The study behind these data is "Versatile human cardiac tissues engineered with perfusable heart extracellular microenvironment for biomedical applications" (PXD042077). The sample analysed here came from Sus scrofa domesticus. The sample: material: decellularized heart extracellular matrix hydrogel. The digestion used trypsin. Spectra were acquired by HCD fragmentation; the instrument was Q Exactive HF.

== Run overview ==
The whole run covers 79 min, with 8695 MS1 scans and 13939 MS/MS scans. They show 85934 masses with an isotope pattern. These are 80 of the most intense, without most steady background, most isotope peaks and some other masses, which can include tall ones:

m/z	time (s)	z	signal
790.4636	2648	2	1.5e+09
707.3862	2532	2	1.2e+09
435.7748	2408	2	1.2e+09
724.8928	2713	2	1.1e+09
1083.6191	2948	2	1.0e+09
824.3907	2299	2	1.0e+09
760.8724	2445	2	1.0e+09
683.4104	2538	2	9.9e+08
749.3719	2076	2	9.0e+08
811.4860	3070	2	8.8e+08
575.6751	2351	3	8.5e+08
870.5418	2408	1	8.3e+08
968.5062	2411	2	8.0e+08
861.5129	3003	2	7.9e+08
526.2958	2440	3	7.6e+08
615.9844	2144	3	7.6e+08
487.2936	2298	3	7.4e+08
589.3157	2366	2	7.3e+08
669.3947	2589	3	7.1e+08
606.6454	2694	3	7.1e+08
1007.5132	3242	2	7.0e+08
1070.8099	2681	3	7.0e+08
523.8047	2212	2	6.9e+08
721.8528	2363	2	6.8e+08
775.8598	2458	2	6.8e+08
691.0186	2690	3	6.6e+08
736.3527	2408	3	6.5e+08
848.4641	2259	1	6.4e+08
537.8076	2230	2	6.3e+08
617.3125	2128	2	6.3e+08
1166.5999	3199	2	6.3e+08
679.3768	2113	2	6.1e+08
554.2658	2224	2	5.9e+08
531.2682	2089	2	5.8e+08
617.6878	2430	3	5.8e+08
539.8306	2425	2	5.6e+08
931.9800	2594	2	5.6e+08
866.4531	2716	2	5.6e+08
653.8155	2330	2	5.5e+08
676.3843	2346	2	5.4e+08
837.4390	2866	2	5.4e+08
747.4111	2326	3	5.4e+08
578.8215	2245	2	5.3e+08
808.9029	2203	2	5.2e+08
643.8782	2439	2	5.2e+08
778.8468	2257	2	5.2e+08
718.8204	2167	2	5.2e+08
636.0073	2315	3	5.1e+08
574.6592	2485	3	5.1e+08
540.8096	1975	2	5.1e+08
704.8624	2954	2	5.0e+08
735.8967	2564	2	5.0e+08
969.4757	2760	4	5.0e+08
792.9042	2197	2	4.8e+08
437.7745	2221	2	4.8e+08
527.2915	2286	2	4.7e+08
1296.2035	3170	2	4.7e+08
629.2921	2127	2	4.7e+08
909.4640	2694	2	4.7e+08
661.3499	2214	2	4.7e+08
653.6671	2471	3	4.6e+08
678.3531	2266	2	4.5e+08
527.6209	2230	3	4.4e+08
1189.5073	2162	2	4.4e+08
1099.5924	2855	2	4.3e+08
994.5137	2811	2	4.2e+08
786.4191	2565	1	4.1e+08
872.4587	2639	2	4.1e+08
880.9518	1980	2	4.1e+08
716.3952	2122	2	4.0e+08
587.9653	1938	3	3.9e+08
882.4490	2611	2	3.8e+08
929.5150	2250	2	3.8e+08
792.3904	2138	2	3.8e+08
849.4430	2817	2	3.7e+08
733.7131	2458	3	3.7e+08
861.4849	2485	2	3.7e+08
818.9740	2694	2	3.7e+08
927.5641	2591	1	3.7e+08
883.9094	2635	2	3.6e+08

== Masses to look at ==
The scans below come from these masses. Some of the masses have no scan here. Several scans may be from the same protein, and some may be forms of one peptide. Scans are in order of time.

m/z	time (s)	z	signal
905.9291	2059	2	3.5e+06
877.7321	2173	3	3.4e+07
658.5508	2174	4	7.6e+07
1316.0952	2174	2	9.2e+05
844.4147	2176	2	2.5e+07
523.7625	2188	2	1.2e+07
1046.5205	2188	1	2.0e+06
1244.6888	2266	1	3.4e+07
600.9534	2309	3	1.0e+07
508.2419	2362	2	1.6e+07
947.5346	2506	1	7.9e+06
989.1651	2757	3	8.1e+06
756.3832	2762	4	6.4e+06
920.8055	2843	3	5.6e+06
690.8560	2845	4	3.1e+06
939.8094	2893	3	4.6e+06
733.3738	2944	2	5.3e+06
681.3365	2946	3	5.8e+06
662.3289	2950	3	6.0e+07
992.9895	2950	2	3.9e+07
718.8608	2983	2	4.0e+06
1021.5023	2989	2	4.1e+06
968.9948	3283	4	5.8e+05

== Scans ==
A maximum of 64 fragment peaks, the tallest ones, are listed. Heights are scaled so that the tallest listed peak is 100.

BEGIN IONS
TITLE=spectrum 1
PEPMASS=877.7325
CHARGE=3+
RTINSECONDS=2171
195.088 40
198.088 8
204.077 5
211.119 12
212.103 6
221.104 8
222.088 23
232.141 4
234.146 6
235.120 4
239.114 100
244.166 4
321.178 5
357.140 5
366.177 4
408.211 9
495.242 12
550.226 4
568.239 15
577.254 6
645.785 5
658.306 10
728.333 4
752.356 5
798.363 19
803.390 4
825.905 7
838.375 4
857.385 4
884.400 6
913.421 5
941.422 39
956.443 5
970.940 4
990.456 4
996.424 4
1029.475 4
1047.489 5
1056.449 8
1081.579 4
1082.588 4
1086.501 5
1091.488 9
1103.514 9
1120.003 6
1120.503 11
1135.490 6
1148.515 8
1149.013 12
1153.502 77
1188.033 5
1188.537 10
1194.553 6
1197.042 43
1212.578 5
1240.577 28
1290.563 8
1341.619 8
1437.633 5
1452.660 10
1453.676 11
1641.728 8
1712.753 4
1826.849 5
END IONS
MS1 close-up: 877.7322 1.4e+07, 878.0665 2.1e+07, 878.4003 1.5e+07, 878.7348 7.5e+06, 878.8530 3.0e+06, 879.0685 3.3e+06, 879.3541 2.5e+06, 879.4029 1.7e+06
Peak annotations:
234.146	y2+ +SK
321.178	y3+ +S
408.211	y4+ +S
495.242	y5+ +S
658.306	y6+ +Y
884.400	y8+ +PE
941.422	y9+ +G
1056.449	y10+ +D
1153.502	y11+ +P
577.254	y11++
1290.563	y12+ +H
645.785	y12++
1437.633	y13+ +F
1641.728	y15+ +GF
1712.753	y16+ +A
913.421	y17++ +L
970.940	y18++ +D
1091.488	y21++ +PGS
1120.003	y22++ +G
1148.515	y23++ +G
1197.042	y24++ +P
798.363	y24+++
239.114	b2+ +TH
1047.489	b12+
1194.553	b13+ +F
1341.619	b14+ +F
1135.490	y11-H2O+
1188.033	y24-H2O++
1188.537	y24-NH3++
221.104	b2-H2O+
1029.475	b12-H2O+
211.119	a2+
212.103	int(PGG)
235.120	int(HP)
357.140	int(PGSD)
366.177	int(PGGPG)
1120.503	y22++ M+1
1149.013	y23++ M+1
Peptide matches:
- THPGGPGSDLAGFFHPDGPEYSSSSK, firm

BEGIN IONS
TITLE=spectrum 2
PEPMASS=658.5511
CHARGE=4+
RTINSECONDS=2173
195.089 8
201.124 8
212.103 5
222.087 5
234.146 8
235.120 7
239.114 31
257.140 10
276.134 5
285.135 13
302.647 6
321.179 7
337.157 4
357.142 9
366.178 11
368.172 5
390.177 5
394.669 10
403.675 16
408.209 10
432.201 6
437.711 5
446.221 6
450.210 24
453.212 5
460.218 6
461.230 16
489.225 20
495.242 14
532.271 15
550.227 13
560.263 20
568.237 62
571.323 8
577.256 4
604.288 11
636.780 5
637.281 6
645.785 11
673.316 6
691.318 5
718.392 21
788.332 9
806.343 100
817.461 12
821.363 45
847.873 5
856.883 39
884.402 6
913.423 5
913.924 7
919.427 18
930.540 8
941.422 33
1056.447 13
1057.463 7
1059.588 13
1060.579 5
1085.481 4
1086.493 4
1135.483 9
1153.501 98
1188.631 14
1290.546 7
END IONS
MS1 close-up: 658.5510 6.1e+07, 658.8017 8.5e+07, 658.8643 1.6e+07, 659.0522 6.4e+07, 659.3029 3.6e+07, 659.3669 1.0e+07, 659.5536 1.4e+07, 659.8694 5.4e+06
Same neutral mass as scan 1, in a different charge state and at about the same time. Recurring here: that scan's y5+, y8+, y9+, y10+, y11+, y11++, y12++ and y17++.
Peak annotations:
234.146	y2+ +SK
321.179	y3+ +S
408.209	y4+ +S
495.242	y5+ +S
884.402	y8+ +PEY
941.422	y9+ +G
1056.447	y10+ +D
1153.501	y11+ +P
577.256	y11++
645.785	y12++ +H
821.363	y15++ +GFF
856.883	y16++ +A
913.423	y17++ +L
239.114	b2+ +TH
450.210	b5+ +PGG
604.288	b7+ +PG
302.647	b7++
691.318	b8+ +S
806.343	b9+ +D
403.675	b9++
919.427	b10+ +L
460.218	b10++
1135.483	y11-H2O+
636.780	y12-H2O++
847.873	y16-H2O++
432.201	b5-H2O+
337.157	b8-H2O++
788.332	b9-H2O+
394.669	b9-H2O++
913.924	b19-H2O++
212.103	int(PGG)
235.120	int(HP)
257.140	int(FH-CO)
276.134	int(AGF)
285.135	int(FH)
357.142	int(PGSD)
366.178	int(PGGPG)
453.212	int(PGGPGS)
489.225	int(GFFH)
637.281	y12-H2O++ M+1
Peptide matches:
- THPGGPGSDLAGFFHPDGPEYSSSSK, firm

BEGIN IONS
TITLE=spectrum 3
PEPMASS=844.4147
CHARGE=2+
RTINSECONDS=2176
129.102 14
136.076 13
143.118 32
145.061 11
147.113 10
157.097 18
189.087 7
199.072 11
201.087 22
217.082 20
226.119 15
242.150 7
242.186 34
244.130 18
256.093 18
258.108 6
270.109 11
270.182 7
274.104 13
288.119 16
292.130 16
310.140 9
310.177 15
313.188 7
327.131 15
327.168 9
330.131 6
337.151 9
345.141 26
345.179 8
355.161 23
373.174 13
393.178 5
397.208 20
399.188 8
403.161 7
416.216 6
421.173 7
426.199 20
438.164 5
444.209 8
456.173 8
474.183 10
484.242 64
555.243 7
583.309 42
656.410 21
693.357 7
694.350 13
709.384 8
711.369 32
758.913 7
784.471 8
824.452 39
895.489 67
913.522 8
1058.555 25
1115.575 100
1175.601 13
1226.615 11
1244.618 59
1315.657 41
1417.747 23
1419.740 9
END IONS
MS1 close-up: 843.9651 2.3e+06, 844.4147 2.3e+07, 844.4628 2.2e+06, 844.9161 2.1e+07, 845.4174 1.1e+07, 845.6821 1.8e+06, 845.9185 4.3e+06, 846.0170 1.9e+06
Peak annotations:
147.113	y1+ +K
310.177	y2+ +Y
397.208	y3+ +S
484.242	y4+ +S
583.309	y5+ +V
711.369	y6+ +Q
824.452	y7+ +L
895.489	y8+ +A
1058.555	y9+ +Y
1115.575	y10+ +G
1244.618	y11+ +E
1315.657	y12+ +A
157.097	b2+ +VG
244.130	b3+ +S
373.174	b4+ +E
444.209	b5+ +A
693.357	y6-H2O+
1226.615	y11-H2O+
226.119	b3-H2O+
355.161	b4-H2O+
426.199	b5-H2O+
555.243	b6-H2O+
129.102	a2+
345.179	a4+
416.216	a5+
145.061	int(GS)
189.087	int(SE-CO)
199.072	int(SE-H2O)
201.087	int(EA)
217.082	int(SE)
242.150	int(LQ)
256.093	int(GSE-H2O)
258.108	int(AEG)
270.109	int(SEA-H2O)
274.104	int(GSE)
288.119	int(SEA)
292.130	int(GYA)
313.188	int(ALQ)
330.131	int(EAE)
345.141	int(GSEA)
421.173	int(AEGY)
136.076	imm. Y
Peptide matches:
- VGSEAEGYALQVSSYK, firm

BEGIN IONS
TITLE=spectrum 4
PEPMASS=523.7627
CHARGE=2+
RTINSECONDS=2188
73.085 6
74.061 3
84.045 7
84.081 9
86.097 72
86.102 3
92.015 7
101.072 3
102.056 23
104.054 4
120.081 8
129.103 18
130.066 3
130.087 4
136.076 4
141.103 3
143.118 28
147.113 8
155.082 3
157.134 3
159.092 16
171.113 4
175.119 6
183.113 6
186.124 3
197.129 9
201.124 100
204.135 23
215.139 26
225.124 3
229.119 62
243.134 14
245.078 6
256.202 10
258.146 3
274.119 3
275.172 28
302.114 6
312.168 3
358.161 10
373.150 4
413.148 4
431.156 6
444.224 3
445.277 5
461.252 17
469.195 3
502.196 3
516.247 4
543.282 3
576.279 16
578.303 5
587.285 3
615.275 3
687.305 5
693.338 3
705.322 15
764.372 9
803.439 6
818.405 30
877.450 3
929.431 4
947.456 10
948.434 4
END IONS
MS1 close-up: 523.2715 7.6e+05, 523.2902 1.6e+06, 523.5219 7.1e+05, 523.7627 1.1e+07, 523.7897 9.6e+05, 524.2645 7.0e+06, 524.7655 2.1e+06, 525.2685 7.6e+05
Peak annotations:
147.113	y1+ +K
204.135	y2+ +G
275.172	y3+ +A
461.252	y4+ +W
576.279	y5+ +D
705.322	y6+ +E
818.405	y7+ +L
947.456	y8+ +E
229.119	b2+ +VE
129.103	y1-H2O+
130.087	y1-NH3+
186.124	y2-H2O+
258.146	y3-NH3+
444.224	y4-NH3+
687.305	y6-H2O+
929.431	y8-H2O+
201.124	a2+
215.139	int(EL-CO)
225.124	int(EL-H2O)
243.134	int(EL)
245.078	int(ED)
274.119	int(DW-CO)
302.114	int(DW)
358.161	int(LED)
373.150	int(DWA)
413.148	int(EDW-H2O)
431.156	int(EDW)
502.196	int(EDWA)
84.045	imm. E-H2O
84.081	imm. K-NH3
86.097	imm. L/I
102.056	imm. E
159.092	imm. W
Peptide matches:
- VELEDWAGK, firm

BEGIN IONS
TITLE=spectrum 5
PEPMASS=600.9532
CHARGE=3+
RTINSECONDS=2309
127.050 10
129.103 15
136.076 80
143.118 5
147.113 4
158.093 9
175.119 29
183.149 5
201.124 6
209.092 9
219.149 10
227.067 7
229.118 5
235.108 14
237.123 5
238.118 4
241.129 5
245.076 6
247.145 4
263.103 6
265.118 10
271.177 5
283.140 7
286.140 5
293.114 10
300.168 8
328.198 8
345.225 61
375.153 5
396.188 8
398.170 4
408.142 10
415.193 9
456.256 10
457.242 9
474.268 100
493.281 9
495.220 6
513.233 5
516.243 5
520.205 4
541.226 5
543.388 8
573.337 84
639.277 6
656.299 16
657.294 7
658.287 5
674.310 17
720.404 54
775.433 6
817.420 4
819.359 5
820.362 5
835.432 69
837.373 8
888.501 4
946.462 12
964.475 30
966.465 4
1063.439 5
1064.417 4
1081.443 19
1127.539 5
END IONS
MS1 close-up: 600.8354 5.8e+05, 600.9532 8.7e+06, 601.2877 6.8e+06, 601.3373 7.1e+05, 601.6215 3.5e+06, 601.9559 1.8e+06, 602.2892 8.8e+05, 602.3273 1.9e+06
Peak annotations:
175.119	y1+ +R
345.225	y3+ +GL
474.268	y4+ +E
573.337	y5+ +V
720.404	y6+ +F
835.432	y7+ +D
964.475	y8+ +E
1127.539	y9+ +Y
300.168	b2+ +[Carbamidomethyl]-NK
415.193	b3+ +D
516.243	b4+ +T
674.310	b6+ +GT
837.373	b7+ +Y
1081.443	b9+ +ED
541.226	b9++
158.093	y1-NH3+
271.177	y2-NH3+
328.198	y3-NH3+
456.256	y4-H2O+
457.242	y4-NH3+
817.420	y7-H2O+
946.462	y8-H2O+
283.140	b2-NH3+
398.170	b3-NH3+
656.299	b6-H2O+
819.359	b7-H2O+
1063.439	b9-H2O+
1064.417	b9-NH3+
201.124	int(VE-CO)
219.149	int(FV-CO)
227.067	int(ED-H2O)
229.118	int(VE)
235.108	int(DF-CO)
237.123	int(TY-CO)
245.076	int(ED)
247.145	int(FV)
263.103	int(DF)
265.118	int(TY)
286.140	int(VEG)
293.114	int(YE)
375.153	int(DTGT)
408.142	int(YED)
136.076	imm. Y
820.362	b7-H2O+ M+1
Peptide matches:
- [Carbamidomethyl]-NKDTGTYEDFVEGLR, fair
- NK[Carbamidomethyl]DTGTYEDFVEGLR, speculative
Too few site-determining ions to place the modification firmly.

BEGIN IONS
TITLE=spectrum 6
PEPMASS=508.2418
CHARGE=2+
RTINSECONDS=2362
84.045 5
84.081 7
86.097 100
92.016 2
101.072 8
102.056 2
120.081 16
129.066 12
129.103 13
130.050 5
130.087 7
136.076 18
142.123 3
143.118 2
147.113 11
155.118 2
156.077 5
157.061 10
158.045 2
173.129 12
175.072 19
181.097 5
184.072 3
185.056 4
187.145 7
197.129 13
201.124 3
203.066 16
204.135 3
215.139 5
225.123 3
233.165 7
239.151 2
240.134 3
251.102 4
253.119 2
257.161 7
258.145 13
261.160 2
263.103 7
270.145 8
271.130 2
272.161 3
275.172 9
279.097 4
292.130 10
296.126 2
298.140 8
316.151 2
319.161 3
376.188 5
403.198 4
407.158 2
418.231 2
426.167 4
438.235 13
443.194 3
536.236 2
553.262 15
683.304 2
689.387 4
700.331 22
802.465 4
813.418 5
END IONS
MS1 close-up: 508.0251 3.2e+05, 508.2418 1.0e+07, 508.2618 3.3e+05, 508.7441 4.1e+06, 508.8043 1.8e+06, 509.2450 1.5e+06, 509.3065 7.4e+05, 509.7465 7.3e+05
Peak annotations:
147.113	y1+ +K
553.262	y4+ +ENY
700.331	y5+ +F
813.418	y6+ +L
203.066	b2+ +DS
316.151	b3+ +L
129.103	y1-H2O+
130.087	y1-NH3+
536.236	y4-NH3+
683.304	y5-NH3+
185.056	b2-H2O+
298.140	b3-H2O+
175.072	a2+
173.129	int(SL-CO)
201.124	int(SL)
233.165	int(LF-CO)
261.160	int(LF)
407.158	int(ENY)
84.045	imm. E-H2O
84.081	imm. K-NH3
86.097	imm. L/I
102.056	imm. E
120.081	imm. F
136.076	imm. Y
Peptide matches:
- DSLFENYK, fair
- DLSFENYK, speculative
These differ by one swap of neighbours.

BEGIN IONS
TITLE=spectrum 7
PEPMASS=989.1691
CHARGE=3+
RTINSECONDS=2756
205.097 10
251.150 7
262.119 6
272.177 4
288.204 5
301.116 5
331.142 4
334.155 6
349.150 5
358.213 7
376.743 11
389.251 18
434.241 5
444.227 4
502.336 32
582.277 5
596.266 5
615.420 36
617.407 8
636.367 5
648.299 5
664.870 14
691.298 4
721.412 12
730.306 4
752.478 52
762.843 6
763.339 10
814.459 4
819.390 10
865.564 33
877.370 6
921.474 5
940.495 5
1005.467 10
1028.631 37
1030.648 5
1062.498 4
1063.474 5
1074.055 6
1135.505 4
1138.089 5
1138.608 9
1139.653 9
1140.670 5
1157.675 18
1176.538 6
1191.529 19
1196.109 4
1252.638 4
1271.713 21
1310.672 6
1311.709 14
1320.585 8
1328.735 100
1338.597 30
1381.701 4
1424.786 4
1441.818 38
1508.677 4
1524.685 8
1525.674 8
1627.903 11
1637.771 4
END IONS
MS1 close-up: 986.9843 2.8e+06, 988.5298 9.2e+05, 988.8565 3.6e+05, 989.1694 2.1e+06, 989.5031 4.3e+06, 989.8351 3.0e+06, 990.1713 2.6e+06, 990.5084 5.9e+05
Peak annotations:
288.204	y2+ +LR
389.251	y3+ +T
502.336	y4+ +L
615.420	y5+ +L
752.478	y6+ +H
376.743	y6++
865.564	y7+ +L
1028.631	y8+ +Y
1157.675	y9+ +E
1271.713	y10+ +N
636.367	y10++
1328.735	y11+ +G
664.870	y11++
1441.818	y12+ +L
721.412	y12++
1627.903	y13+ +W
814.459	y13++
1074.055	y18++
1138.089	y19++ +K
1252.638	y21++ +ND
205.097	b2+ +GF
262.119	b3+ +G
349.150	b4+ +S
1005.467	b10+
1191.529	b12+ +GE
596.266	b12++
1338.597	b13+ +F
1524.685	b14+ +W
762.843	b14++
1637.771	b15+ +L
1139.653	y9-H2O+
1311.709	y11-NH3+
1424.786	y12-NH3+
331.142	b4-H2O+
444.227	b5-H2O+
1320.585	b13-H2O+
251.150	int(LH)
301.116	int(GNE)
334.155	int(FW)
763.339	b14++ M+1
Peptide matches:
- GFGSLNDKGEGEFWLGNEYLHLLTLR, firm

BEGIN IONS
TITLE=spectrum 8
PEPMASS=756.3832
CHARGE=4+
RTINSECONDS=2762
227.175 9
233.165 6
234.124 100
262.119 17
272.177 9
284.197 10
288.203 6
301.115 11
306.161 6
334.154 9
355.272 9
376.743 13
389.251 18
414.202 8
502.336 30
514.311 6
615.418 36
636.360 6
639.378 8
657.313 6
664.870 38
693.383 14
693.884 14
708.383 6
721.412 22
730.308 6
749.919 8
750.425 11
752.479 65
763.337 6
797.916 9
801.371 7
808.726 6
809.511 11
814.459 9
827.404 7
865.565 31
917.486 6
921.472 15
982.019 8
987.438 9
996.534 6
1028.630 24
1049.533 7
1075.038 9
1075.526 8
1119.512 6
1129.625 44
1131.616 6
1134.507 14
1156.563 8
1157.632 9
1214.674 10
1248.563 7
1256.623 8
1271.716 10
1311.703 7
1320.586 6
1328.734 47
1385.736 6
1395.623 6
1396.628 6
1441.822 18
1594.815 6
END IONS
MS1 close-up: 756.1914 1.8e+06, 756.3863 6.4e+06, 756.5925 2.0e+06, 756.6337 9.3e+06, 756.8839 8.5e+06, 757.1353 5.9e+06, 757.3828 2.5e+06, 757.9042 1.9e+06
Relative to scan 7, the neutral mass is about 57.02 Da heavier. Shared peaks include scan 7's y8+, y10+, y10++, y11+, y11++, y12+, y12++ and y13++. Shifted by that mass: that scan's b2+ to 262.119, b12+ to 1248.563, b13+ to 1395.623.
Peak annotations:
288.203	y2+ +LR
389.251	y3+ +T
502.336	y4+ +L
615.418	y5+ +L
752.479	y6+ +H
376.743	y6++
865.565	y7+ +L
1028.630	y8+ +Y
1271.716	y10+ +NE
636.360	y10++
1328.734	y11+ +G
664.870	y11++
1441.822	y12+ +L
721.412	y12++
814.459	y13++ +W
262.119	b2+ +[Carbamidomethyl]-GF
1119.512	b11+
1248.563	b12+ +E
1395.623	b13+ +F
1311.703	y11-NH3+
234.124	a2+
227.175	int(LL)
301.115	int(GNE)
306.161	int(FW-CO)
334.154	int(FW)
414.202	int(LGNE)
1396.628	b13+ M+1
Peptide matches:
- [Carbamidomethyl]-GFGSLNDKGEGEFWLGNEYLHLLTLR, tentative

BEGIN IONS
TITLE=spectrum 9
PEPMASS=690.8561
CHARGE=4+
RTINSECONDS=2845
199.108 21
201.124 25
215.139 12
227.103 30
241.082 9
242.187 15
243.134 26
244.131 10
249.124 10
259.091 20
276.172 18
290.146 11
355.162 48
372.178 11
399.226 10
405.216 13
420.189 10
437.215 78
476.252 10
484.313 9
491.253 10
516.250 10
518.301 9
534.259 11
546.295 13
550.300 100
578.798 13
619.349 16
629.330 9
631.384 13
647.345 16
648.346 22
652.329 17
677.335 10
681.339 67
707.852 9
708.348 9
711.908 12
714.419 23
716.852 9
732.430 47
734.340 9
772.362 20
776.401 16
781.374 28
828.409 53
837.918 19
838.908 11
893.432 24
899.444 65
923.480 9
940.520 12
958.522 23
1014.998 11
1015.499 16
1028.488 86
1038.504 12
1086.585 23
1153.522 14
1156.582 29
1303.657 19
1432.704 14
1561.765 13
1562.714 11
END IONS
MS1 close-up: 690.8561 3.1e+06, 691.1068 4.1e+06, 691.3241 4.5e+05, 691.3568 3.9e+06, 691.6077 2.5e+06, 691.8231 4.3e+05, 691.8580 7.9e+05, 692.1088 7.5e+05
Peak annotations:
290.146	y2+ +DR
437.215	y3+ +F
550.300	y4+ +L
681.339	y5+ +M
828.409	y6+ +F
899.444	y7+ +A
1028.488	y8+ +E
1156.582	y9+ +K
578.798	y9++
1303.657	y10+ +F
652.329	y10++
1432.704	y11+ +E
716.852	y11++
781.374	y12++ +E
837.918	y13++ +I
1014.998	y16++ +PEQ
242.187	b2+ +IK
484.313	b4+ +IE
631.384	b5+ +F
732.430	b6+ +T
958.522	b8+ +PE
1086.585	b9+ +Q
420.189	y3-NH3+
707.852	y11-H2O++
772.362	y12-H2O++
893.432	y14-NH3++
714.419	b6-H2O+
940.520	b8-H2O+
199.108	int(TP)
215.139	int(IE-CO)
227.103	int(PE)
241.082	int(EE-H2O)
243.134	int(IE)
249.124	int(FT)
259.091	int(EE)
276.172	int(FK)
355.162	int(PEQ)
372.178	int(IEE)
405.216	int(EFK)
476.252	int(FKEA)
491.253	int(IEFT)
518.301	int(KIEF)
534.259	int(EEFK)
708.348	y11-H2O++ M+1
1015.499	y16++ M+1
Peptide matches:
- IKIEFTPEQIEEFKEAFMLFDR, firm
Apparently also in the isolation window: DLDDFQSWLSR, 2+, precursor 691.33. Ions: y5+ 648.346, y6+ 776.401, y7+ 923.480, y8+ 1038.504, y9+ 1153.522

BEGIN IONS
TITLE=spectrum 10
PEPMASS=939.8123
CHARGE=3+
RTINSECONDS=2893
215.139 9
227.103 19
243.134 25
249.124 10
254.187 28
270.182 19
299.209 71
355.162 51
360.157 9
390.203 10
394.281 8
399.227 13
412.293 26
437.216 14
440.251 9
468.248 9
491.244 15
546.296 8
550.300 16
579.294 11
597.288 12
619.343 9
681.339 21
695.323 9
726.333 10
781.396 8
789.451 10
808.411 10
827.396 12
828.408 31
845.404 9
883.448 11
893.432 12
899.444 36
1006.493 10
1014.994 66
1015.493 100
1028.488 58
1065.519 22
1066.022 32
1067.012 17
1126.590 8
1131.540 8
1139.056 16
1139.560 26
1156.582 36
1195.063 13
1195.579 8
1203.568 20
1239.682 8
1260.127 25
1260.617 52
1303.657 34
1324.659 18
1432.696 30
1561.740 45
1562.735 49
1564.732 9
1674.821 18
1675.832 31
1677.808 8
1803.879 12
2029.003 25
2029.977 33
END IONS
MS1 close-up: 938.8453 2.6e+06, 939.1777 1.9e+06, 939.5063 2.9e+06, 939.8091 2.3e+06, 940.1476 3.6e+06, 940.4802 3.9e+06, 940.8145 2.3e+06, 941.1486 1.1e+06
Against scan 9, this peptide measures about 57.02 Da heavier. Recurring here: scan 9's y5+, y6+, y7+, y8+, y9+, y10+, y11+ and y16++. Shifted by that mass: that scan's b2+ to 299.209, b6+ to 789.451.
Peak annotations:
437.216	y3+ +FDR
550.300	y4+ +L
681.339	y5+ +M
828.408	y6+ +F
899.444	y7+ +A
1028.488	y8+ +E
1156.582	y9+ +K
1303.657	y10+ +F
1432.696	y11+ +E
1561.740	y12+ +E
1674.821	y13+ +I
1014.994	y16++ +PEQ
1065.519	y17++ +T
1139.056	y18++ +F
1203.568	y19++ +E
1260.127	y20++ +I
299.209	b2+ +[Carbamidomethyl]-IK
412.293	b3+ +I
789.451	b6+ +EFT
1139.560	y9-NH3+
893.432	y14-NH3++
1195.063	y19-NH3++
394.281	b3-H2O+
1126.590	b9-NH3+
215.139	int(IE-CO)
227.103	int(PE)
243.134	int(IE)
249.124	int(FT)
355.162	int(PEQ)
390.203	int(IEF)
468.248	int(PEQI)
597.288	int(PEQIE)
726.333	int(PEQIEE)
1015.493	y16++ M+1
1066.022	y17++ M+1
1562.735	y12+ M+1
1675.832	y13+ M+1
Peptide matches:
- [Carbamidomethyl]-IKIEFTPEQIEEFKEAFMLFDR, fair
- IK[Carbamidomethyl]IEFTPEQIEEFKEAFMLFDR, speculative
Too few site-determining ions to place the modification firmly.

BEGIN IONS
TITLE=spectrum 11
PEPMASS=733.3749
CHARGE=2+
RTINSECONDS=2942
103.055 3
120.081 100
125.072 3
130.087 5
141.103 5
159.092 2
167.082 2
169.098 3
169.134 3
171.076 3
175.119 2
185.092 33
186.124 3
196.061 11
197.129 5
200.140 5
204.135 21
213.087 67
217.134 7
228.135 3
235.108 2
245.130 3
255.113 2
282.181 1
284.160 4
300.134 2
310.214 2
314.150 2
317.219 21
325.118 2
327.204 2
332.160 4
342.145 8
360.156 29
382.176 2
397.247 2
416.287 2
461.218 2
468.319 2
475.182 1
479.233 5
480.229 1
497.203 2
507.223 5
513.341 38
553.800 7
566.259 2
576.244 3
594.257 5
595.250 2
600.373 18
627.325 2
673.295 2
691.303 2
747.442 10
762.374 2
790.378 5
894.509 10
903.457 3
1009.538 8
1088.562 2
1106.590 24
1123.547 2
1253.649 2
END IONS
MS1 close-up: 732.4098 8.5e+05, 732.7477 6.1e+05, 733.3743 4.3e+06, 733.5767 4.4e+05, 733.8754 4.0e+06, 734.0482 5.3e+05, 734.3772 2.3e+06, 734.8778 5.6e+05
Peak annotations: no assignments
Peptide matches: unassigned

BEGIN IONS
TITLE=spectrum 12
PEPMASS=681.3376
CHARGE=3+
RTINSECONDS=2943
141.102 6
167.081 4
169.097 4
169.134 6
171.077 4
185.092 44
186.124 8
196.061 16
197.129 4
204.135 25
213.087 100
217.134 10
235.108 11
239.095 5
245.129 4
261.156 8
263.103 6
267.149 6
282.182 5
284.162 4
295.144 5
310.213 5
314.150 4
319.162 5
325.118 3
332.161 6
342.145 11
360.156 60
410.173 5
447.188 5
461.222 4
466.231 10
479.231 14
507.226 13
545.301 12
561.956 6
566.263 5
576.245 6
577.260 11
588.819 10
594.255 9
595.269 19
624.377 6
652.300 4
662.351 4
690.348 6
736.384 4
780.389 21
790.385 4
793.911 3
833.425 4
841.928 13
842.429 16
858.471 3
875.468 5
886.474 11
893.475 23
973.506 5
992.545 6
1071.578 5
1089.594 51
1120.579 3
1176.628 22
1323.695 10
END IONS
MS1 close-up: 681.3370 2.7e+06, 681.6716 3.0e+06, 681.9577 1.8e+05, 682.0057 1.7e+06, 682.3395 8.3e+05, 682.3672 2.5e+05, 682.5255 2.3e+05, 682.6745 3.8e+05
Peak annotations:
204.135	y2+ +GK
319.162	y3+ +D
466.231	y4+ +F
595.269	y5+ +E
780.389	y6+ +K[Carbamidomethyl]
893.475	y7+ +L
992.545	y8+ +V
1089.594	y9+ +P
545.301	y9++
1176.628	y10+ +S
588.819	y10++
1323.695	y11+ +F
662.351	y11++
841.928	y14++ +PDF
213.087	b2+ +DP
360.156	b3+ +F
186.124	y2-H2O+
577.260	y5-H2O+
875.468	y7-H2O+
1071.578	y9-H2O+
342.145	b3-H2O+
185.092	a2+
332.161	a3+
169.134	int(PV-CO)
197.129	int(PV)
217.134	int(PF-CO)
235.108	int(FS)
245.129	int(PF)
263.103	int(DF)
267.149	int(FF-CO)
284.162	int(SPV)
295.144	int(FF)
310.213	int(PVL)
410.173	int(DFF)
479.231	int(FFSP)
507.226	int(FPDF)
594.255	int(PDFFS)
624.377	int(PVLK[Carbamidomethyl]E)
842.429	y14++ M+1
Peptide matches:
- DPFPDFFSPVLK[Carbamidomethyl]EFDGK, fair

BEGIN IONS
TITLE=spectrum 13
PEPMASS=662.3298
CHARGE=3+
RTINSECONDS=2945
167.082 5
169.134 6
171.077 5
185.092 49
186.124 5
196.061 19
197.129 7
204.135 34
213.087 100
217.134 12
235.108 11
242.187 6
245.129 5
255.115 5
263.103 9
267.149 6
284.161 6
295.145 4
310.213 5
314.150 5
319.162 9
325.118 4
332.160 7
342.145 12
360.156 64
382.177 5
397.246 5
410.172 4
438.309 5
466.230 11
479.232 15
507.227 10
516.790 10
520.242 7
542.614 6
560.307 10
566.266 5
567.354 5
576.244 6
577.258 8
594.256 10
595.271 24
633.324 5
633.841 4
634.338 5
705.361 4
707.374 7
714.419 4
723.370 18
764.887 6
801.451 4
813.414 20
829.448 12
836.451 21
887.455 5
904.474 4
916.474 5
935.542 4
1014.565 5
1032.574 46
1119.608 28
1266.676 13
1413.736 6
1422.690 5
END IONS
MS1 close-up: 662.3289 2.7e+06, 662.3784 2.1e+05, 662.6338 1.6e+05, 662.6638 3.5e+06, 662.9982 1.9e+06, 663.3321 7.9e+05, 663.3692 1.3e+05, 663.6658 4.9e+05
Peak annotations:
204.135	y2+ +GK
319.162	y3+ +D
466.230	y4+ +F
595.271	y5+ +E
723.370	y6+ +K
836.451	y7+ +L
1032.574	y9+ +PV
516.790	y9++
1119.608	y10+ +S
560.307	y10++
1266.676	y11+ +F
633.841	y11++
1413.736	y12+ +F
707.374	y12++
764.887	y13++ +D
813.414	y14++ +P
542.614	y14+++
213.087	b2+ +DP
360.156	b3+ +F
186.124	y2-H2O+
577.258	y5-H2O+
705.361	y6-H2O+
1014.565	y9-H2O+
342.145	b3-H2O+
185.092	a2+
332.160	a3+
169.134	int(PV-CO)
197.129	int(PV)
217.134	int(PF-CO)
235.108	int(FS)
242.187	int(LK)
245.129	int(PF)
263.103	int(DF)
267.149	int(FF-CO)
284.161	int(SPV)
295.145	int(FF)
310.213	int(PVL)
382.177	int(FFS)
397.246	int(SPVL)
410.172	int(DFF)
438.309	int(PVLK)
479.232	int(FFSP)
507.227	int(FPDF)
520.242	int(KEFD)
567.354	int(PVLKE)
594.256	int(PDFFS)
714.419	int(PVLKEF)
634.338	y11++ M+1
Peptide matches:
- DPFPDFFSPVLKEFDGK, firm

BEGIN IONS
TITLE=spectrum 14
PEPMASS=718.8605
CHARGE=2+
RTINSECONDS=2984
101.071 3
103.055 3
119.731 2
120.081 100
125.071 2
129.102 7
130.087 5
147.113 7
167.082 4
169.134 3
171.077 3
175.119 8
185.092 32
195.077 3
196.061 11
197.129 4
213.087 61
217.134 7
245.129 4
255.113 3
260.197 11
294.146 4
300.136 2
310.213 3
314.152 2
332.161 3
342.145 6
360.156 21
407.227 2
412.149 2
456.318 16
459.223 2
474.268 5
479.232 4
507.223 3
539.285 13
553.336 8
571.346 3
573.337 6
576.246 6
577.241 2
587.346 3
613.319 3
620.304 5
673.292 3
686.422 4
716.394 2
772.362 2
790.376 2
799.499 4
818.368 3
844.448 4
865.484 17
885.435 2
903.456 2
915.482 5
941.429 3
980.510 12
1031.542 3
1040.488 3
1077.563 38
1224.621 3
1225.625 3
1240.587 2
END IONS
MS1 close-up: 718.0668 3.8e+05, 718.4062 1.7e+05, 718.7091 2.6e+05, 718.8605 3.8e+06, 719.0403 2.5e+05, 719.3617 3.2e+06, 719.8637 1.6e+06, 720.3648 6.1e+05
Relative to scan 13, this peptide measures about 548.26 Da lighter. The peaks in common include scan 13's b2+ and b3+. Moved by the same mass, divided by the ion's charge: scan 13's y10+ to 571.346 (y5+ here), y12+ to 865.484 (y7+ here), y14++ to 539.285 (y9++ here).
Peak annotations:
147.113	y1+ +K
260.197	y2+ +L
456.318	y4+ +PV
571.346	y5+ +S[Formyl]
865.484	y7+ +FF
980.510	y8+ +D
1077.563	y9+ +P
539.285	y9++
1224.621	y10+ +F
213.087	b2+ +DP
360.156	b3+ +F
129.102	y1-H2O+
130.087	y1-NH3+
553.336	y5-H2O+
195.077	b2-H2O+
342.145	b3-H2O+
185.092	a2+
332.161	a3+
169.134	int(PV-CO)
197.129	int(PV)
217.134	int(PF-CO)
245.129	int(PF)
310.213	int(PVL)
459.223	int(FS[Formyl]PV)
507.223	int(FPDF)
120.081	imm. F
1225.625	y10+ M+1
Peptide matches:
- DPFPDFFS[Formyl]PVLK, good

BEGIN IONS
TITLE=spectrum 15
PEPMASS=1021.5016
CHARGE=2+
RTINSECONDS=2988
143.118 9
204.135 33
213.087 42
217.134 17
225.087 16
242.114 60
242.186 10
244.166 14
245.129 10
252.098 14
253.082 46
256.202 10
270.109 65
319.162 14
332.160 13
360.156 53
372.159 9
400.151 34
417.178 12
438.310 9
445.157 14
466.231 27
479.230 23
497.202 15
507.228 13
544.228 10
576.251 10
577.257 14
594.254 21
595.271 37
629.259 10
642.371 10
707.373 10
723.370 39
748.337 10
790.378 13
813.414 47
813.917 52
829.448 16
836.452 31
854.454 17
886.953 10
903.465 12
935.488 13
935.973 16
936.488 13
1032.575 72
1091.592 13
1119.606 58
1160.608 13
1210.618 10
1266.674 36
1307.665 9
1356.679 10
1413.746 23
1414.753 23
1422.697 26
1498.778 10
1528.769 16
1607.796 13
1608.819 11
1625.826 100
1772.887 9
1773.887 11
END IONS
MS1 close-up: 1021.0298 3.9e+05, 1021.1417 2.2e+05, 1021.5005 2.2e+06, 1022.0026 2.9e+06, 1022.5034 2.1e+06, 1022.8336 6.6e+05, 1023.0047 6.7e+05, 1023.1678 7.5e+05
Against scan 13, this peptide measures about 57.02 Da heavier. The peaks in common include scan 13's y6+, y7+, y9+, y10+, y11+, y12+, y12++ and y14++. Moved by the same mass: scan 13's b2+ to 270.109, b3+ to 417.178.
Peak annotations:
204.135	y2+ +GK
319.162	y3+ +D
466.231	y4+ +F
595.271	y5+ +E
723.370	y6+ +K
836.452	y7+ +L
1032.575	y9+ +PV
1119.606	y10+ +S
1266.674	y11+ +F
1413.746	y12+ +F
707.373	y12++
1528.769	y13+ +D
1625.826	y14+ +P
813.414	y14++
1772.887	y15+ +F
886.953	y15++
270.109	b2+ +[Carbamidomethyl]-DP
417.178	b3+ +F
629.259	b5+ +PD
577.257	y5-H2O+
252.098	b2-H2O+
242.114	a2+
213.087	int(PD)
217.134	int(PF-CO)
242.186	int(LK)
245.129	int(PF)
332.160	int(FSP)
360.156	int(FPD)
438.310	int(PVLK)
479.230	int(FFSP)
497.202	int(DFFS)
507.228	int(FPDF)
594.254	int(PDFFS)
813.917	y14++ M+1
1414.753	y12+ M+1
1773.887	y15+ M+1
Peptide matches:
- [Carbamidomethyl]-DPFPDFFSPVLKEFDGK, tentative
- D[Carbamidomethyl]PFPDFFSPVLKEFDGK, speculative
Too few site-determining ions to place the modification firmly.

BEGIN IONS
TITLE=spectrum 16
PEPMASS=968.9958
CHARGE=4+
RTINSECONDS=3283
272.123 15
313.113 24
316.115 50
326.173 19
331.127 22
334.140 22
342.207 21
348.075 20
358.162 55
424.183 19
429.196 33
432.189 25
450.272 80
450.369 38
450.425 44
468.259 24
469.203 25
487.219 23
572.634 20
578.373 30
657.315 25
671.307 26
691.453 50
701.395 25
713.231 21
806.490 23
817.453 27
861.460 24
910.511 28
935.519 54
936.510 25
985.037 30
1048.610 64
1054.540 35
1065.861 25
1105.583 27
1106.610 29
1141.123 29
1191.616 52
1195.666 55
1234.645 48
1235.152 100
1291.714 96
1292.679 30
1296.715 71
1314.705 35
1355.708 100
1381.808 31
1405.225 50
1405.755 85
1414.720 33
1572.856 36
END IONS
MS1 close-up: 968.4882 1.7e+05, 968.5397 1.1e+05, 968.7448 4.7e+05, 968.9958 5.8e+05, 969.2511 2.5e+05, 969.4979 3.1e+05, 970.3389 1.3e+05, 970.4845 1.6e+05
Peak annotations:
450.272	y4+
578.373	y5+ +K
691.453	y6+ +L
806.490	y7+ +D
935.519	y8+ +E
468.259	y8++
1048.610	y9+ +L
1195.666	y10+ +F
1296.715	y11+ +T
1572.856	y13+ +YI
1234.645	y21++
1355.708	y23++ +EL
1405.225	y24++ +V
272.123	b3+ +GVD
487.219	b5+ +NT
469.203	b5-H2O+
313.113	int(DNT-H2O)
316.115	int(ADE)
331.127	int(DNT)
334.140	int(FAD)
358.162	int(DEL)
429.196	int(ADEL)
1235.152	y21++ M+1
Peptide matches:
- GVDNTFADELVELSTALEHQEYITFLEDLKGFVK picked at isotope +2, good

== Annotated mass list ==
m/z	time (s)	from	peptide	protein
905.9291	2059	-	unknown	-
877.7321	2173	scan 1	THPGGPGSDLAGFFHPDGPEYSSSSK	Fibrinogen alpha chain (A0A8D1JIP8)
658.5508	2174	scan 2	THPGGPGSDLAGFFHPDGPEYSSSSK	Fibrinogen alpha chain (A0A8D1JIP8)
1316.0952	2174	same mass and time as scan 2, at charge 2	THPGGPGSDLAGFFHPDGPEYSSSSK	Fibrinogen alpha chain (A0A8D1JIP8)
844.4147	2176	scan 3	VGSEAEGYALQVSSYK	Fibrinogen alpha chain (A0A8D1JIP8)
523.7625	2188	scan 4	VELEDWAGK	Fibrinogen alpha chain (A0A8D1JIP8)
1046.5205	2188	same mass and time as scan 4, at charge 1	VELEDWAGK	Fibrinogen alpha chain (A0A8D1JIP8)
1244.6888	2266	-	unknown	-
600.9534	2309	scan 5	[Carbamidomethyl]-NKDTGTYEDFVEGLR (uncertain)	MYL3, if the peptide is right
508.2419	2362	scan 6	DSLFENYK (uncertain)	-
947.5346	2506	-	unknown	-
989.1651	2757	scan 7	GFGSLNDKGEGEFWLGNEYLHLLTLR	Fibrinogen alpha chain (A0A8D1JIP8)
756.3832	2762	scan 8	[Carbamidomethyl]-GFGSLNDKGEGEFWLGNEYLHLLTLR (uncertain)	Fibrinogen alpha chain (A0A8D1JIP8), if the peptide is right
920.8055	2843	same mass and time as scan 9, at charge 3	IKIEFTPEQIEEFKEAFMLFDR	MYL3
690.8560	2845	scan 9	IKIEFTPEQIEEFKEAFMLFDR	MYL3
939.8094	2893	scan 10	[Carbamidomethyl]-IKIEFTPEQIEEFKEAFMLFDR (uncertain)	MYL3, if the peptide is right
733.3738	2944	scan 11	unknown	-
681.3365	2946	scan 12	DPFPDFFSPVLK[Carbamidomethyl]EFDGK (uncertain)	Fibrinogen alpha chain (A0A8D1JIP8), if the peptide is right
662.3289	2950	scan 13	DPFPDFFSPVLKEFDGK	Fibrinogen alpha chain (A0A8D1JIP8)
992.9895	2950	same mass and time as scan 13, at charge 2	DPFPDFFSPVLKEFDGK	Fibrinogen alpha chain (A0A8D1JIP8)
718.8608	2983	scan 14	DPFPDFFS[Formyl]PVLK	Fibrinogen alpha chain (A0A8D1JIP8)
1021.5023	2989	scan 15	[Carbamidomethyl]-DPFPDFFSPVLKEFDGK (uncertain)	Fibrinogen alpha chain (A0A8D1JIP8), if the peptide is right
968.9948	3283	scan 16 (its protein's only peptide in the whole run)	GVDNTFADELVELSTALEHQEYITFLEDLKGFVK picked at isotope +2	C1QBP (rests on one peptide)

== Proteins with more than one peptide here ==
- Scans 1, 2, 3, 4, 7, 13 and 14: 6 peptides of Fibrinogen alpha chain (A0A8D1JIP8). These scans cover residues 589-631, 752-777, 783-791 and 801-816 of its 923 residues. Scans 8, 12 and 15 may belong here too.